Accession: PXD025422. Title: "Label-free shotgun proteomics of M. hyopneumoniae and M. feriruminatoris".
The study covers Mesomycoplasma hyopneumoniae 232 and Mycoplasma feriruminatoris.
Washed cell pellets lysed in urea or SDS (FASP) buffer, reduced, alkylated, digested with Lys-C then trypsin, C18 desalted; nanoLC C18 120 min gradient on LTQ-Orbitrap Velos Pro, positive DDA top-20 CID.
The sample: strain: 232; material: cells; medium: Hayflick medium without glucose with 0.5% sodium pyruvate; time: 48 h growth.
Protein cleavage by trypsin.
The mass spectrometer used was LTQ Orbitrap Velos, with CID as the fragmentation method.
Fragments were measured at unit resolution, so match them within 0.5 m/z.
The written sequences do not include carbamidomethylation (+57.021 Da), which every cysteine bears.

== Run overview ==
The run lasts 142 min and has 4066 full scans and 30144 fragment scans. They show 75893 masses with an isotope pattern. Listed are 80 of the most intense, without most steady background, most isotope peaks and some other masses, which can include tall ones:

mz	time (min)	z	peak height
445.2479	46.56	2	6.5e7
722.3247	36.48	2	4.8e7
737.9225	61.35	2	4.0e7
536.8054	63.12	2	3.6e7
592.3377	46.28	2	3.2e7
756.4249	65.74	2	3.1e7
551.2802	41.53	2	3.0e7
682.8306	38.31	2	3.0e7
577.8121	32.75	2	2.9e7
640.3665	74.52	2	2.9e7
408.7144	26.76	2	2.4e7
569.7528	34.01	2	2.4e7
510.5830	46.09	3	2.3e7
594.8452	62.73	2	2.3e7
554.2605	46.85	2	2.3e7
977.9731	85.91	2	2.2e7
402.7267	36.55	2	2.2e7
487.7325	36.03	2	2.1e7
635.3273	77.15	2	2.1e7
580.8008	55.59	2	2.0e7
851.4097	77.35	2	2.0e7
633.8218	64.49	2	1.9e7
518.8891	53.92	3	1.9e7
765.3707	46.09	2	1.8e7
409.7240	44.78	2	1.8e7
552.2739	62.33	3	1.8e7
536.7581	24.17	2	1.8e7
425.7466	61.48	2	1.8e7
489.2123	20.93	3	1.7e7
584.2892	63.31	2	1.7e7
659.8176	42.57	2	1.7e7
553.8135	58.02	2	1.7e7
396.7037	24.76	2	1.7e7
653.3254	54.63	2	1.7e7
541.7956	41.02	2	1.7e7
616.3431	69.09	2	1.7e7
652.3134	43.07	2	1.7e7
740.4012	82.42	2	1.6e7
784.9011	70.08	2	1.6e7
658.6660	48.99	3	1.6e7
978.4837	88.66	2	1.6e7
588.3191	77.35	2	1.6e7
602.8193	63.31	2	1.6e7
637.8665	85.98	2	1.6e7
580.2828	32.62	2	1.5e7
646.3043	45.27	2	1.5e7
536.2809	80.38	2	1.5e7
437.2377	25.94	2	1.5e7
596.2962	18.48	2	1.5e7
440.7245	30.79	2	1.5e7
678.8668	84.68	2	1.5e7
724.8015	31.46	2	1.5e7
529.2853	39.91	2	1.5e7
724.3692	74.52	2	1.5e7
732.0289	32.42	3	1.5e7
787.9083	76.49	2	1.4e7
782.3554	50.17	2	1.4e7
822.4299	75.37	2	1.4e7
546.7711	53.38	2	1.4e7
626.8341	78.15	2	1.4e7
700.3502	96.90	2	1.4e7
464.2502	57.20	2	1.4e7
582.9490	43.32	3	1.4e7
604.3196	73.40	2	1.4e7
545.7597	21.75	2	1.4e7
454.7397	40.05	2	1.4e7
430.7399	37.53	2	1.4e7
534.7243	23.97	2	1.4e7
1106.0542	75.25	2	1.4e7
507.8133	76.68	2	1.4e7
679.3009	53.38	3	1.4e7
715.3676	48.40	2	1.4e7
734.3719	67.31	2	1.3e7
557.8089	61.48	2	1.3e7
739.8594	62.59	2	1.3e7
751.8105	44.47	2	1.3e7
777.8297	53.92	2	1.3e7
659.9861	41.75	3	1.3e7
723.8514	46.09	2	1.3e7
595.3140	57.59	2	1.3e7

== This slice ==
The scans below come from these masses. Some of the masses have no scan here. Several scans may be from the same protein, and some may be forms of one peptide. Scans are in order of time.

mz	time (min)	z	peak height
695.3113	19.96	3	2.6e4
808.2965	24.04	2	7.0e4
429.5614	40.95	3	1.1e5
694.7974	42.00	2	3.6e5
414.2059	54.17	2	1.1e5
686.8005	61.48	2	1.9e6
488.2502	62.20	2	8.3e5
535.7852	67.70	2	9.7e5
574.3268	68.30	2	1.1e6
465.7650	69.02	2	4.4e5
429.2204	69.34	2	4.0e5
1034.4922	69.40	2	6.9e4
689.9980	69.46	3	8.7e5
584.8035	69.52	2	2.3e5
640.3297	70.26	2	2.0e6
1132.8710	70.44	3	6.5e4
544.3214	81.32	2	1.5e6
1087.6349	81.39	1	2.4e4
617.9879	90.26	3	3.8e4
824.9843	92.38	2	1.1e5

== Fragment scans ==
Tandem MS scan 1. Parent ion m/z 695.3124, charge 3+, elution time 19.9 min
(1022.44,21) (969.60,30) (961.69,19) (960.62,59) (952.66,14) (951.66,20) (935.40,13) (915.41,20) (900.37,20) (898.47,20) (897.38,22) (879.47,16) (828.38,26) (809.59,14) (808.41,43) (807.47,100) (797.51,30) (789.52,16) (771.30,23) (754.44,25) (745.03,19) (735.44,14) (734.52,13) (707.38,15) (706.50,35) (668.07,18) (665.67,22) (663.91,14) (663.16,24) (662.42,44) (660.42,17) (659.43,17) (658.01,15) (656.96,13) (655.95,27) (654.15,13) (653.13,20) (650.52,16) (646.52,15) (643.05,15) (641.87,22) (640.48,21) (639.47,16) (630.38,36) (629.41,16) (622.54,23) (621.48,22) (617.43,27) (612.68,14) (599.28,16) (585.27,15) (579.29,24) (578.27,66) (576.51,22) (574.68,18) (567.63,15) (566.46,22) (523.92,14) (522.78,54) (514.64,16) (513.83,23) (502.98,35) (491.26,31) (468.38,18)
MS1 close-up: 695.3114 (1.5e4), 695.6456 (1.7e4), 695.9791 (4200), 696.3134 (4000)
Ion assignments: nothing assigned
Possible identities: unidentified

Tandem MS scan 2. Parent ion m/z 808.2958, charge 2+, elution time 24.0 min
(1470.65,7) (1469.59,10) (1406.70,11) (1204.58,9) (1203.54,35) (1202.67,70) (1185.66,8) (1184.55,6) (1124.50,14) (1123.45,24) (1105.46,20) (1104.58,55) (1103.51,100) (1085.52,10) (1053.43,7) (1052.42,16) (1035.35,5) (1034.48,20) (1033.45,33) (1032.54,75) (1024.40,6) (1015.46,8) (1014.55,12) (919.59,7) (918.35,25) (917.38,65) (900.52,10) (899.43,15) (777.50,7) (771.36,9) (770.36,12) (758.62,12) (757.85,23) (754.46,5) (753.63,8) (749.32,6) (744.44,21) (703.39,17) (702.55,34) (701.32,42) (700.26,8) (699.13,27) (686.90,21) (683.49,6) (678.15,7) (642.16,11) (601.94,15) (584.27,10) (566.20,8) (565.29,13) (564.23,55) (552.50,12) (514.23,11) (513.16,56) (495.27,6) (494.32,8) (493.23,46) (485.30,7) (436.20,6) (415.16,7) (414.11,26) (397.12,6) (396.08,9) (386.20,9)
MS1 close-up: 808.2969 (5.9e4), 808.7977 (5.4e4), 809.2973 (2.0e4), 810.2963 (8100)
Ion assignments: nothing assigned
Possible identities: not identified

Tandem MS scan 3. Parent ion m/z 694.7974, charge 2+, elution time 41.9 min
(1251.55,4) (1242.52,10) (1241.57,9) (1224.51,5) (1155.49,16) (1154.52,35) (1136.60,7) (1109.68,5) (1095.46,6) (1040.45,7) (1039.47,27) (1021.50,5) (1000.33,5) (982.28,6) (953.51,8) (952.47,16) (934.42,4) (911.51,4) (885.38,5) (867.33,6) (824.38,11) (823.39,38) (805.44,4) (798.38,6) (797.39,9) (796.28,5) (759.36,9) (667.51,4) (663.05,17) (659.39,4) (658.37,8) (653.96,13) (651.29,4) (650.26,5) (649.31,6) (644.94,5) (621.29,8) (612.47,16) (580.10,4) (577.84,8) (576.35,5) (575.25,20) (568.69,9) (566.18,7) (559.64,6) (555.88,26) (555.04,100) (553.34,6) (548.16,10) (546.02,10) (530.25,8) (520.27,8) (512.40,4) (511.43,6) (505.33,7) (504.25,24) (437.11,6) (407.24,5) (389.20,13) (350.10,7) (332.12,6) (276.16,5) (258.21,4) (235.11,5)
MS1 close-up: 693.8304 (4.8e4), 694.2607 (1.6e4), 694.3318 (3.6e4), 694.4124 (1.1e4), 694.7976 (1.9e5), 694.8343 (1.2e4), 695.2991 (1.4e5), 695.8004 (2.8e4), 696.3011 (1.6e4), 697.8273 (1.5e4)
Ion assignments:
276.16,y2 +EK
389.20,y3 +L
504.25,y4 +D
575.25,y5 +A
823.39,y7 +M[+15.9949]T
952.47,y8 +E
1039.47,y9 +S
520.27,y9++
1154.52,y10 +D
577.84,y10++
1241.57,y11 +S
621.29,y11++
235.11,b2 +FS
350.10,b3 +D
437.11,b4 +S
566.18,b5 +E
885.38,b8 +M[+15.9949]TA
1000.33,b9 +D
1242.52,b11 +LE
258.21,y2-H2O
658.37,y6-H2O
805.44,y7-H2O
934.42,y8-H2O
1021.50,y9-H2O
612.47,y11-H2O++
332.12,b3-H2O
548.16,b5-H2O
796.28,b7-H2O
867.33,b8-H2O
982.28,b9-H2O
1095.46,b10-H2O
505.33,y4 M+1
576.35,y5 M+1
824.38,y7 M+1
953.51,y8 M+1
1040.45,y9 M+1
1155.49,y10 M+1
Possible identities:
#1 FSDSEM[+15.9949]TADLEK [0.99]
From: Transcriptional regulator MraZ (mraZ, Q600Q0, Mesomycoplasma hyopneumoniae)

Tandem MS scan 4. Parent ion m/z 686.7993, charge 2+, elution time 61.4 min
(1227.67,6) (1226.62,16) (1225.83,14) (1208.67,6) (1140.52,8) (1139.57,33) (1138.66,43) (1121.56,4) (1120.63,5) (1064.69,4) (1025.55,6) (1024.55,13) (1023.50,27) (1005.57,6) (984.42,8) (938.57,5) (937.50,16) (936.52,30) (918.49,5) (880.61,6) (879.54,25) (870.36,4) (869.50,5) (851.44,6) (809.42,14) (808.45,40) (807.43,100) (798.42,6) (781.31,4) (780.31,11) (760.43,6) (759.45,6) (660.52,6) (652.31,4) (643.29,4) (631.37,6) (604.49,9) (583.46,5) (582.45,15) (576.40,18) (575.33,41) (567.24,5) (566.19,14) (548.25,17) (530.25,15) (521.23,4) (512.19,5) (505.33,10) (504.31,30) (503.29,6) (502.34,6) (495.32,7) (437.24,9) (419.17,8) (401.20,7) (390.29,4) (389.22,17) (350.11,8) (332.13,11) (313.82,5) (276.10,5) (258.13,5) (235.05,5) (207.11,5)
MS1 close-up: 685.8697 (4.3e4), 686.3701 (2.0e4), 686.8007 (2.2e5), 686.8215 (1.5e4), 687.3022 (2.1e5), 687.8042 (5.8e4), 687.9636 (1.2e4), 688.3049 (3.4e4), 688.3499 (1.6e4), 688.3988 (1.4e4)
Relative to scan 3, this peptide measures about 16.00 Da lighter. Shared peaks include scan 3's b2, b3, b4, b5, y2, y3, y4 and y5. Shifted by that mass: scan 3's b8 to 869.50, b9 to 984.42, b11 to 1226.62, y7 to 807.43, y8 to 936.52.
Ion assignments:
276.10,y2 +EK
389.22,y3 +L
504.31,y4 +D
575.33,y5 +A
807.43,y7 +MT
936.52,y8 +E
1023.50,y9 +S
1138.66,y10 +D
235.05,b2 +FS
350.11,b3 +D
437.24,b4 +S
566.19,b5 +E
798.42,b7 +MT
869.50,b8 +A
984.42,b9 +D
1226.62,b11 +LE
258.13,y2-H2O
918.49,y8-H2O
1005.57,y9-H2O
1120.63,y10-H2O
604.49,y11-H2O++
332.13,b3-H2O
419.17,b4-H2O
548.25,b5-H2O
780.31,b7-H2O
851.44,b8-H2O
207.11,a2
390.29,y3 M+1
505.33,y4 M+1
567.24,b5 M+1
576.40,y5 M+1
808.45,y7 M+1
937.50,y8 M+1
1024.55,y9 M+1
1139.57,y10 M+1
1227.67,b11 M+1
Possible identities:
#1 FSDSEMTADLEK [0.99]
From: Transcriptional regulator MraZ (mraZ, Q600Q0, Mesomycoplasma hyopneumoniae)

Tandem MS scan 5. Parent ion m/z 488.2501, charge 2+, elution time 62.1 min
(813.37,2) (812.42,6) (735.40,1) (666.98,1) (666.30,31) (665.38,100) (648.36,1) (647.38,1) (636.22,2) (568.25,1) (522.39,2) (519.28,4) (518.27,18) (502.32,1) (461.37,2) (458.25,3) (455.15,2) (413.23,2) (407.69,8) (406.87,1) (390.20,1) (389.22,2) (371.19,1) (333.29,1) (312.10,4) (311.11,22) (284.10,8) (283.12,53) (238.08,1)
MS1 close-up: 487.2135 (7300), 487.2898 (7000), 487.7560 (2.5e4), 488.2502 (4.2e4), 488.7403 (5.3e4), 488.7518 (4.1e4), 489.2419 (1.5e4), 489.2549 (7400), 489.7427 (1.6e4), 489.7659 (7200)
Ion assignments:
518.27,y5
665.38,y6 +F
311.11,b2 +YF
458.25,b3 +F
283.12,a2
519.28,y5 M+1
666.30,y6 M+1
Possible identities:
#1 YFFGNTVK [0.99]
From: Transcriptional regulator MraZ (mraZ, Q600Q0, Mesomycoplasma hyopneumoniae)

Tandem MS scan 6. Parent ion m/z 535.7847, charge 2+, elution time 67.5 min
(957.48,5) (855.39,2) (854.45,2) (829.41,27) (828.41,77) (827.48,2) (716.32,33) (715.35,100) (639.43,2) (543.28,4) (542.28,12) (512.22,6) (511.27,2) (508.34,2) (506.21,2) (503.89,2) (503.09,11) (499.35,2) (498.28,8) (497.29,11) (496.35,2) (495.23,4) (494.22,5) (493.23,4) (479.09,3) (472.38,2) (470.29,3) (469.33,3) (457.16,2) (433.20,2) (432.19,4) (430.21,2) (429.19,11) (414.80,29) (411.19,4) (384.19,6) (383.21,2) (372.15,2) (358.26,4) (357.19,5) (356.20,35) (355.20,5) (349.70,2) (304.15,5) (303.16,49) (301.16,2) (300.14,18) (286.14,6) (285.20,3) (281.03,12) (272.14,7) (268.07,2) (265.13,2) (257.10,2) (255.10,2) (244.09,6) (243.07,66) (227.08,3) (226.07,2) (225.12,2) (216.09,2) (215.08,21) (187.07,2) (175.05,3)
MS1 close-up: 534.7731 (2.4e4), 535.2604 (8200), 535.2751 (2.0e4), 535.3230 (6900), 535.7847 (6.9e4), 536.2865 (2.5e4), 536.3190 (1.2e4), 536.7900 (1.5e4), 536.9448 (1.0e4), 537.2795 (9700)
Ion assignments:
175.05,y1 +R
303.16,y2 +Q
432.19,y3 +E
715.35,y5 +WP
828.41,y6 +I
414.80,y6++
957.48,y7 +E
243.07,b2 +IE
356.20,b3 +I
542.28,b4 +W
285.20,y2-H2O
286.14,y2-NH3
511.27,y4-H2O
512.22,y4-NH3
225.12,b2-H2O
215.08,a2
357.19,b3 M+1
543.28,b4 M+1
716.32,y5 M+1
829.41,y6 M+1
Possible identities:
#1 IEIWPEQR [0.99]
From: Transcriptional regulator MraZ (mraZ, Q600Q0, Mesomycoplasma hyopneumoniae)

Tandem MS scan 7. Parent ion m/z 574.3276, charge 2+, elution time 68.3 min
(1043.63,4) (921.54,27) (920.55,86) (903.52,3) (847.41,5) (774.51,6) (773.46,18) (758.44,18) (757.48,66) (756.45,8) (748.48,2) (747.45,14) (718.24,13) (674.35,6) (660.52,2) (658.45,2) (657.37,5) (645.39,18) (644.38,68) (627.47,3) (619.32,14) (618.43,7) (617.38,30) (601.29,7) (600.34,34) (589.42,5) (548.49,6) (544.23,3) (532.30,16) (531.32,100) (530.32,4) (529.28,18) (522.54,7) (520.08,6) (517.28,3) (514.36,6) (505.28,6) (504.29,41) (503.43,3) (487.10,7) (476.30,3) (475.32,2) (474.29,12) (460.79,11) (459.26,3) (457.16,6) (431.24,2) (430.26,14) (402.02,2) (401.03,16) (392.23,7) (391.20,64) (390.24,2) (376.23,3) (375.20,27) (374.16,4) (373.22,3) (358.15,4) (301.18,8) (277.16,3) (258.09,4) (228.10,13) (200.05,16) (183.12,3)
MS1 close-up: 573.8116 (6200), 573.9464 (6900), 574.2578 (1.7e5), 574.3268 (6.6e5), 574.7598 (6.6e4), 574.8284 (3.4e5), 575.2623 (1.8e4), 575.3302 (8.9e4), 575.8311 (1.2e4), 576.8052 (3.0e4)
Ion assignments:
375.20,y3 +NNK
474.29,y4 +V
531.32,y5 +G
644.38,y6 +I
757.48,y7 +L
920.55,y8 +Y
460.79,y8++
517.28,y9++ +L
228.10,b2 +NL
391.20,b3 +Y
504.29,b4 +L
617.38,b5 +I
674.35,b6 +G
773.46,b7 +V
358.15,y3-NH3
457.16,y4-NH3
514.36,y5-NH3
903.52,y8-NH3
373.22,b3-H2O
374.16,b3-NH3
600.34,b5-NH3
657.37,b6-NH3
756.45,b7-NH3
200.05,a2
476.30,a4
589.42,a5
376.23,y3 M+1
392.23,b3 M+1
475.32,y4 M+1
505.28,b4 M+1
532.30,y5 M+1
601.29,b5-NH3 M+1
618.43,b5 M+1
645.39,y6 M+1
658.45,b6-NH3 M+1
758.44,y7 M+1
774.51,b7 M+1
921.54,y8 M+1
Possible identities:
#1 NLYLIGVNNK [0.99]
From: Transcriptional regulator MraZ (mraZ, Q600Q0, Mesomycoplasma hyopneumoniae)

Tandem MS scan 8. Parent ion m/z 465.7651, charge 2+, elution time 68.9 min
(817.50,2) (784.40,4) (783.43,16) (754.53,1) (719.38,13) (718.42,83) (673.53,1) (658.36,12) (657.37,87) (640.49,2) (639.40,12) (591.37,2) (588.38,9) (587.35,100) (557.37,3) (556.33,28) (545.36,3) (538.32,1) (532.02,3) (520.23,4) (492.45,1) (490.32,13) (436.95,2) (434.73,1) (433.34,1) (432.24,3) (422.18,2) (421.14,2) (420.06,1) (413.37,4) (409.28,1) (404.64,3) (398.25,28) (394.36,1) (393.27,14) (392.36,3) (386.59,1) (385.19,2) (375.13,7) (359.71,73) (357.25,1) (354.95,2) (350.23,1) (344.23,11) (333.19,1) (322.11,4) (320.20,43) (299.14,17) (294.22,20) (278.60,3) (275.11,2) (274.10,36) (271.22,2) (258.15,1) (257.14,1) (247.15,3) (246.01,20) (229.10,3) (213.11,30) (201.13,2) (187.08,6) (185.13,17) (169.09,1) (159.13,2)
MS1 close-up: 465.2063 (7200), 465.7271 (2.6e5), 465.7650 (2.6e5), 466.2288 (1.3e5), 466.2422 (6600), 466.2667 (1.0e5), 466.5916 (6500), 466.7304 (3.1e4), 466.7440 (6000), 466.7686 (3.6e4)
Ion assignments:
322.11,y2 +FR
393.27,y3 +A
490.32,y4 +P
246.01,y4++
587.35,y5 +P
294.22,y5++
718.42,y6 +M
359.71,y6++
213.11,b2 +IV
344.23,b3 +M
520.23,b5-H2O
185.13,a2
413.37,a4
394.36,y3 M+1
588.38,y5 M+1
719.38,y6 M+1
Possible identities:
#1 IVMPPAFR [0.99]
From: Transcriptional regulator MraZ (mraZ, Q600Q0, Mesomycoplasma hyopneumoniae)

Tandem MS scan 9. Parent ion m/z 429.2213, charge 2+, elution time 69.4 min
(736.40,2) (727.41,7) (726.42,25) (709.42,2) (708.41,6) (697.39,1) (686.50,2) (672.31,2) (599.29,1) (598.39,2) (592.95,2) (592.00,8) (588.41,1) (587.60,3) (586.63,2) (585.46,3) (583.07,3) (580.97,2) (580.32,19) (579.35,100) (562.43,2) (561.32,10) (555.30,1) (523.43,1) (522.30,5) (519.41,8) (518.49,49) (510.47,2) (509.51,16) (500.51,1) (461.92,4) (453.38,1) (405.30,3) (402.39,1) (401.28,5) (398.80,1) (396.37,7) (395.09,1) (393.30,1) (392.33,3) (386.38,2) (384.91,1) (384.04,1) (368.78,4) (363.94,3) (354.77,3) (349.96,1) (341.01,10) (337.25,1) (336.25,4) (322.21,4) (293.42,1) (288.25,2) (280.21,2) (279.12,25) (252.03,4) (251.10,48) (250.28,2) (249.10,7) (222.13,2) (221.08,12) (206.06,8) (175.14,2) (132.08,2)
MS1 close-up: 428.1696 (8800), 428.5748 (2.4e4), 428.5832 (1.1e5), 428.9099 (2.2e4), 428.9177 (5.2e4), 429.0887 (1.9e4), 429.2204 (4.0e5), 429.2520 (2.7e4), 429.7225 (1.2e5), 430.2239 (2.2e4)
Ion assignments:
322.21,y2 +FR
522.30,y4 +TV
579.35,y5 +G
726.42,y6 +F
279.12,b2 +MF
336.25,b3 +G
561.32,y5-H2O
708.41,y6-H2O
251.10,a2
523.43,y4 M+1
562.43,y5-H2O M+1
580.32,y5 M+1
727.41,y6 M+1
Possible identities:
#1 MFGTVFR [0.95]
From: Transcriptional regulator MraZ (mraZ, Q600Q0, Mesomycoplasma hyopneumoniae)

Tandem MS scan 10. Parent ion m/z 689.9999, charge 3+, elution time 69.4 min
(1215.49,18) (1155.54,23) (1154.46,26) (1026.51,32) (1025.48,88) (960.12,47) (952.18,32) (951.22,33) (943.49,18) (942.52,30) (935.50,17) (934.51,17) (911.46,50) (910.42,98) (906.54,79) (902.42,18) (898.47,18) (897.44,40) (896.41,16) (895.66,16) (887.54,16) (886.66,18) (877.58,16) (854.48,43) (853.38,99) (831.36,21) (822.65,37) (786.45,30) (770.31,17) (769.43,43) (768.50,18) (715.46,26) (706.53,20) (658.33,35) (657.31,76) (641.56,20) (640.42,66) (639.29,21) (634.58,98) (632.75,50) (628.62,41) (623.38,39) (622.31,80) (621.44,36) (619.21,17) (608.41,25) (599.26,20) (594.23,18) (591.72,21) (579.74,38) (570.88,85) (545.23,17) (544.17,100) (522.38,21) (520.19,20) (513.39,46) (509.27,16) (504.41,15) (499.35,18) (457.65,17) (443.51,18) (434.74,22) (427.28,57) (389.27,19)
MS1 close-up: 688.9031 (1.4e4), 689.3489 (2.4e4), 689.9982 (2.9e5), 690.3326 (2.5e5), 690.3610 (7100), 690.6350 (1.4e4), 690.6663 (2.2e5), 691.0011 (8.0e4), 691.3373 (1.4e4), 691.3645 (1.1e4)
Ion assignments:
544.17,y4
657.31,y5 +I
853.38,y7 +PV
427.28,y7++
910.42,y8 +G
1025.48,y9 +D
513.39,y9++
1154.46,y10 +E
715.46,y12++ +FQ
906.54,y16++
639.29,b6
786.45,b7 +F
457.65,b8++ +Q
522.38,b9++ +E
579.74,b10++ +D
1215.49,b11 +G
608.41,b11++
831.36,b15++
895.66,b16++ +Q
960.12,b17++ +E
640.42,b17+++
504.41,y9-H2O++
622.31,b6-NH3
896.41,b8-H2O
599.26,b11-H2O++
886.66,b16-H2O++
706.53,b13++ or y12-H2O++
897.44,b8-NH3 or y16-H2O++
545.23,y4 M+1
623.38,b6-NH3 M+1
658.33,y5 M+1
854.48,y7 M+1
911.46,y8 M+1
1026.51,y9 M+1
1155.54,y10 M+1
Possible identities:
#1 QKPDGIFQEDGPVIHQEM [0.99]

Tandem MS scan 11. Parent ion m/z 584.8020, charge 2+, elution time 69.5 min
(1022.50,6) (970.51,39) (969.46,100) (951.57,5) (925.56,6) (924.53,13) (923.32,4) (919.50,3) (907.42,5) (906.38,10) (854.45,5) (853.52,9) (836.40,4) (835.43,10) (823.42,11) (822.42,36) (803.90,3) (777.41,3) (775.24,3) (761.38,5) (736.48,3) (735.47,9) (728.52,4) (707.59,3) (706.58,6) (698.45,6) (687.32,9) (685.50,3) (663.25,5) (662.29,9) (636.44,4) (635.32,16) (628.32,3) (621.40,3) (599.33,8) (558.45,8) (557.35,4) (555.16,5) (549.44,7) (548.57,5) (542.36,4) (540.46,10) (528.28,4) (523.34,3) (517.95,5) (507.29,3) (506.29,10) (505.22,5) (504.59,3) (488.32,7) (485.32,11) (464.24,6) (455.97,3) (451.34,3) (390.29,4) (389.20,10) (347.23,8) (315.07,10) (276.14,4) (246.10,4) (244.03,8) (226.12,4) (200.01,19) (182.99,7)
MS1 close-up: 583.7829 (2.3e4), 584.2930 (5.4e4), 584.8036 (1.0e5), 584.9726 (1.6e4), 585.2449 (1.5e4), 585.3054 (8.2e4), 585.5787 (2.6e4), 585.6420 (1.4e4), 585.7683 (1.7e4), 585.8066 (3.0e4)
Ion assignments:
246.10,y2 +VK
506.29,y4 +FL
621.40,y5 +D
735.47,y6 +N
822.42,y7 +S
969.46,y8 +F
485.32,y8++
200.01,b2 +AQ
347.23,b3 +F
663.25,b6 +SND
923.32,b8 +FL
1022.50,b9 +V
488.32,y4-H2O
540.46,y9-H2O++
182.99,b2-NH3
906.38,b8-NH3
507.29,y4 M+1
736.48,y6 M+1
823.42,y7 M+1
907.42,b8-NH3 M+1
970.51,y8 M+1
Possible identities:
#1 AQFSNDFLVK [0.99]
From: Probable endonuclease 4 (nfo, Q601Y6, Mesomycoplasma hyopneumoniae)

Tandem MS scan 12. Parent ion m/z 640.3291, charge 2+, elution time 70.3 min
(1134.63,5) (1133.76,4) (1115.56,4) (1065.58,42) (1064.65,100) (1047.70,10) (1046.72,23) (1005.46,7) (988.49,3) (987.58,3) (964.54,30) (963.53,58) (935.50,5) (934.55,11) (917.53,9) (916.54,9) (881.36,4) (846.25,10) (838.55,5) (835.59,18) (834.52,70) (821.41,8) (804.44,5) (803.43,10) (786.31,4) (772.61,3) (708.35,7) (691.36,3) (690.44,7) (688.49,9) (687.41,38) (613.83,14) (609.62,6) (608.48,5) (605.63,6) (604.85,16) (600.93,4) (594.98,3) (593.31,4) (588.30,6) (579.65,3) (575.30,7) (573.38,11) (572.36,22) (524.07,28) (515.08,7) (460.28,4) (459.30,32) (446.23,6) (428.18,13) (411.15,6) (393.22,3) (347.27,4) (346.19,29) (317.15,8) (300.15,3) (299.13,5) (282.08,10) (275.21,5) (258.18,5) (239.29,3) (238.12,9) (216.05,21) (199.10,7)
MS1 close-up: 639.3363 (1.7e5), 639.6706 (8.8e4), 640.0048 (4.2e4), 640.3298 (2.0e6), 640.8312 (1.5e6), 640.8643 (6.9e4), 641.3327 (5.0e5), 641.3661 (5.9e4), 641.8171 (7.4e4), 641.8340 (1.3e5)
Ion assignments:
275.21,y2 +QK
346.19,y3 +A
459.30,y4 +L
572.36,y5 +L
687.41,y6 +D
834.52,y7 +F
963.53,y8 +E
1064.65,y9 +T
216.05,b2 +SQ
317.15,b3 +T
446.23,b4 +E
593.31,b5 +F
708.35,b6 +D
821.41,b7 +L
934.55,b8 +L
1005.46,b9 +A
258.18,y2-NH3
199.10,b2-NH3
299.13,b3-H2O
428.18,b4-H2O
575.30,b5-H2O
803.43,b7-H2O
916.54,b8-H2O
917.53,b8-NH3
987.58,b9-H2O
1115.56,b10-H2O
460.28,y4 M+1
573.38,y5 M+1
688.49,y6 M+1
835.59,y7 M+1
935.50,b8 M+1
964.54,y8 M+1
1065.58,y9 M+1
Possible identities:
#1 SQTEFDLLAQK [0.99]
From: Transcriptional regulator MraZ (mraZ, Q600Q0, Mesomycoplasma hyopneumoniae)

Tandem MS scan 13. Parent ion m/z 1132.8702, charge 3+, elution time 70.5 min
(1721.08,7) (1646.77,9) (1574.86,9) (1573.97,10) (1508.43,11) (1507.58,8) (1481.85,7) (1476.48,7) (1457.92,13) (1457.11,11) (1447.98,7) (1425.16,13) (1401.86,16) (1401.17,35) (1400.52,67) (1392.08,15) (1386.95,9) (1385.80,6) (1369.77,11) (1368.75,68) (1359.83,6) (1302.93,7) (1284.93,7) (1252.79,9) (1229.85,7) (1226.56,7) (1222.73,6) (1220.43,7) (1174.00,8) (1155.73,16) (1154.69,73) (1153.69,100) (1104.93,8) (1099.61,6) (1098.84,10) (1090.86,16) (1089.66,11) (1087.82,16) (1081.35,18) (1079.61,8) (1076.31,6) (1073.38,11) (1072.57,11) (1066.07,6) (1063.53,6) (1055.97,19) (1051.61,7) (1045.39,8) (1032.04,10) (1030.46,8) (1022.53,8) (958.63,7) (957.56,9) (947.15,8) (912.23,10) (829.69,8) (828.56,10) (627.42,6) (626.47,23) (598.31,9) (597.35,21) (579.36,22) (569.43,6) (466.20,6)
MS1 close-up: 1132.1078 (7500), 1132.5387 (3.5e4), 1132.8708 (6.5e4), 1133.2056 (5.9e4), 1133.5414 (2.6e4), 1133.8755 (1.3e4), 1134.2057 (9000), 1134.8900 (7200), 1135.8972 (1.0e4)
Ion assignments:
626.47,y6
828.56,y8 +SD
957.56,y9 +E
1153.69,y11 +PV
1252.79,y12 +V
1573.97,y15 +SM[+15.9949]S
1721.08,y16 +F
1087.82,y20++
1174.00,y22++ +GD
1302.93,y24++ +EQ
1400.52,y26++ +PV
1457.11,y27++ +L
597.35,b6
1222.73,b12
466.20,b5-H2O
579.36,b6-H2O
1089.66,b11-H2O
947.15,b18-H2O++
569.43,a6
1022.53,y19++ or a10
598.31,b6 M+1
627.42,y6 M+1
1154.69,y11 M+1
1574.86,y15 M+1
Possible identities:
#1 SGTHTLPVEQGDMQ[+0.9840]GHFSM[+15.9949]SVPVESDIAPVAR [0.50]
#2 another sequence or form [0.50]

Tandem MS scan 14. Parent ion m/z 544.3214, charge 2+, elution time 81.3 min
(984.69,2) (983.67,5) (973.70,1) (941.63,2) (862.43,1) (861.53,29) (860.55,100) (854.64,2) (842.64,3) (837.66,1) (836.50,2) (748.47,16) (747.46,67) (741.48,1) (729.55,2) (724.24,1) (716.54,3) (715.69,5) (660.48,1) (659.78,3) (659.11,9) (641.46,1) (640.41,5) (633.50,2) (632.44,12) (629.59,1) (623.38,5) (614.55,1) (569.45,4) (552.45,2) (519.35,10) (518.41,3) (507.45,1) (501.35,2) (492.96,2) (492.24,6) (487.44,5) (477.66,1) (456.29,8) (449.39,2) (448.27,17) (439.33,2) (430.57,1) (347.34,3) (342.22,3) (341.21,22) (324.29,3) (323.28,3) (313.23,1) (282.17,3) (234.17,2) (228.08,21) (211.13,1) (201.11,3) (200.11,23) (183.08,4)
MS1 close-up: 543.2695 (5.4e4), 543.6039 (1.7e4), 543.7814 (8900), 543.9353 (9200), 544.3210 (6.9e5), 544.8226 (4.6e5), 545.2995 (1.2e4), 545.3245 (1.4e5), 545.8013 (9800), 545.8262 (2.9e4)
Ion assignments:
234.17,y2 +SK
347.34,y3 +I
448.27,y4 +T
519.35,y5 +A
632.44,y6 +L
747.46,y7 +D
860.55,y8 +L
487.44,y9++ +L
228.08,b2 +NL
341.21,b3 +L
456.29,b4 +D
569.45,b5 +L
640.41,b6 +A
741.48,b7 +T
729.55,y7-H2O
842.64,y8-H2O
323.28,b3-H2O
439.33,b4-NH3
623.38,b6-NH3
836.50,b8-H2O
200.11,a2
449.39,y4 M+1
633.50,y6 M+1
641.46,b6 M+1
748.47,y7 M+1
861.53,y8 M+1
Possible identities:
#1 NLLDLATISK [0.99]
From: Transcriptional regulator MraZ (mraZ, Q600Q0, Mesomycoplasma hyopneumoniae)

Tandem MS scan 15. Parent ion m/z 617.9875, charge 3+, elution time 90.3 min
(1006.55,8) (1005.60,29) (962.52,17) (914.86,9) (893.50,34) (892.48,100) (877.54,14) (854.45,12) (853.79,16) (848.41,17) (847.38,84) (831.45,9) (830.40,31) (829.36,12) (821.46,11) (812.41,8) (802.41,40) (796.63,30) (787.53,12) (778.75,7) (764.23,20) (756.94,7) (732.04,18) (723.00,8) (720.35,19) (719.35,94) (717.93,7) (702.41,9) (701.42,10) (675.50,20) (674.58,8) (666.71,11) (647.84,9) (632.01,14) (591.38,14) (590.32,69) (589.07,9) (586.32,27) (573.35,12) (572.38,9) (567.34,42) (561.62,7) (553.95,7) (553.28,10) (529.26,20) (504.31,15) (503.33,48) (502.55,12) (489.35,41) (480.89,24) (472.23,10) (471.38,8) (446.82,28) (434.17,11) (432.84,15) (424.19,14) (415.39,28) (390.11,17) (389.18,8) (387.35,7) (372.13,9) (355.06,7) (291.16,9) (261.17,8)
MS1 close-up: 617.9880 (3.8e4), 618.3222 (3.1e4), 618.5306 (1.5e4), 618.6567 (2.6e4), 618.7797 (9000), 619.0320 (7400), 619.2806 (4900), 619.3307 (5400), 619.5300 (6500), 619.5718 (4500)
Ion assignments:
261.17,y2 +NK
390.11,y3 +E
503.33,y4 +L
590.32,y5 +S
719.35,y6 +E
847.38,y7 +Q
424.19,y7++
480.89,y8++ +I
821.46,b7
892.48,b8 +A
446.82,b8++
1005.60,b9 +I
567.34,b10++ +Q
632.01,b11++ +E
675.50,b12++ +S
732.04,b13++ +L
796.63,b14++ +E
830.40,y7-NH3
723.00,b13-H2O++
787.53,b14-H2O++
591.38,y5 M+1
720.35,y6 M+1
831.45,y7-NH3 M+1
848.41,y7 M+1
893.50,b8 M+1
1006.55,b9 M+1
Possible identities:
#1 KPDYLFGAIQESLENK [0.99]
From: Probable endonuclease 4 (nfo, Q601Y6, Mesomycoplasma hyopneumoniae)

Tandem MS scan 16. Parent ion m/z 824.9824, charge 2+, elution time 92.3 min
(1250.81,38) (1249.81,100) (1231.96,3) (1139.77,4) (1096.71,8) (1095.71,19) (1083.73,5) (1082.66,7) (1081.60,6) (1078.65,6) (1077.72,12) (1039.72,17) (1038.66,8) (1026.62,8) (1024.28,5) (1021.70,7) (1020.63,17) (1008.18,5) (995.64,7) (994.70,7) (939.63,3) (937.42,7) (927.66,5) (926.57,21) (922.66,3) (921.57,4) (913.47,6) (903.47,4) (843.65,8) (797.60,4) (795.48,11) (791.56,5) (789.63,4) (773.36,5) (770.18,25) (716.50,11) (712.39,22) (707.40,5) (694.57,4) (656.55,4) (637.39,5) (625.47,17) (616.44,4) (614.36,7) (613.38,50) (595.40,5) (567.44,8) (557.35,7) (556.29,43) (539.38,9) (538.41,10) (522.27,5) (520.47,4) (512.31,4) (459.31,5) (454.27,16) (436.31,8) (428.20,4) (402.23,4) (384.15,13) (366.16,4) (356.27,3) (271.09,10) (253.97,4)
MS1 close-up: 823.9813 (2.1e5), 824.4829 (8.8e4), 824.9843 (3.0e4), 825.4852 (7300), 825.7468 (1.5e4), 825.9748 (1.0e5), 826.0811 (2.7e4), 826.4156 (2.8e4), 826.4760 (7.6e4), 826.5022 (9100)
Ion assignments: nothing assigned
Possible identities: not identified

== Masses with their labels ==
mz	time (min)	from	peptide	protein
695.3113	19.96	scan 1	not assigned	-
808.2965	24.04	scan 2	not assigned	-
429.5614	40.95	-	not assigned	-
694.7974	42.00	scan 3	FSDSEM[+15.9949]TADLEK	mraZ
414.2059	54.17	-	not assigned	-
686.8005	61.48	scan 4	FSDSEMTADLEK	mraZ
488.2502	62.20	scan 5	YFFGNTVK	mraZ
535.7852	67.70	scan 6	IEIWPEQR	mraZ
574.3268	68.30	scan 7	NLYLIGVNNK	mraZ
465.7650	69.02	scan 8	IVMPPAFR	mraZ
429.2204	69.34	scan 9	MFGTVFR	mraZ
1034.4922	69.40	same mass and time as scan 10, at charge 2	QKPDGIFQEDGPVIHQEM	-
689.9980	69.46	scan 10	QKPDGIFQEDGPVIHQEM	-
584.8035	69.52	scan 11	AQFSNDFLVK	nfo
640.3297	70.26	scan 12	SQTEFDLLAQK	mraZ
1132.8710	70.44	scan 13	SGTHTLPVEQGDMQ[+0.9840]GHFSM[+15.9949]SVPVESDIAPVAR (only a guess)	-
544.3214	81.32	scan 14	NLLDLATISK	mraZ
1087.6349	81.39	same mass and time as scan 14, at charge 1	NLLDLATISK	mraZ
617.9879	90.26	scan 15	KPDYLFGAIQESLENK	nfo
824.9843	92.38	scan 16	not assigned	-

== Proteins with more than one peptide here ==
- Scans 3, 4, 5, 6, 7, 8, 9, 12 and 14: 8 peptides of Transcriptional regulator MraZ (mraZ, Q600Q0, Mesomycoplasma hyopneumoniae). These scans cover residues 1-7, 15-22, 43-53, 70-77, 91-118 and 126-137 of its 146 residues.
- Scans 11 and 15: 2 peptides of Probable endonuclease 4 (nfo, Q601Y6, Mesomycoplasma hyopneumoniae). These scans cover residues 12-27 and 83-92 of its 276 residues.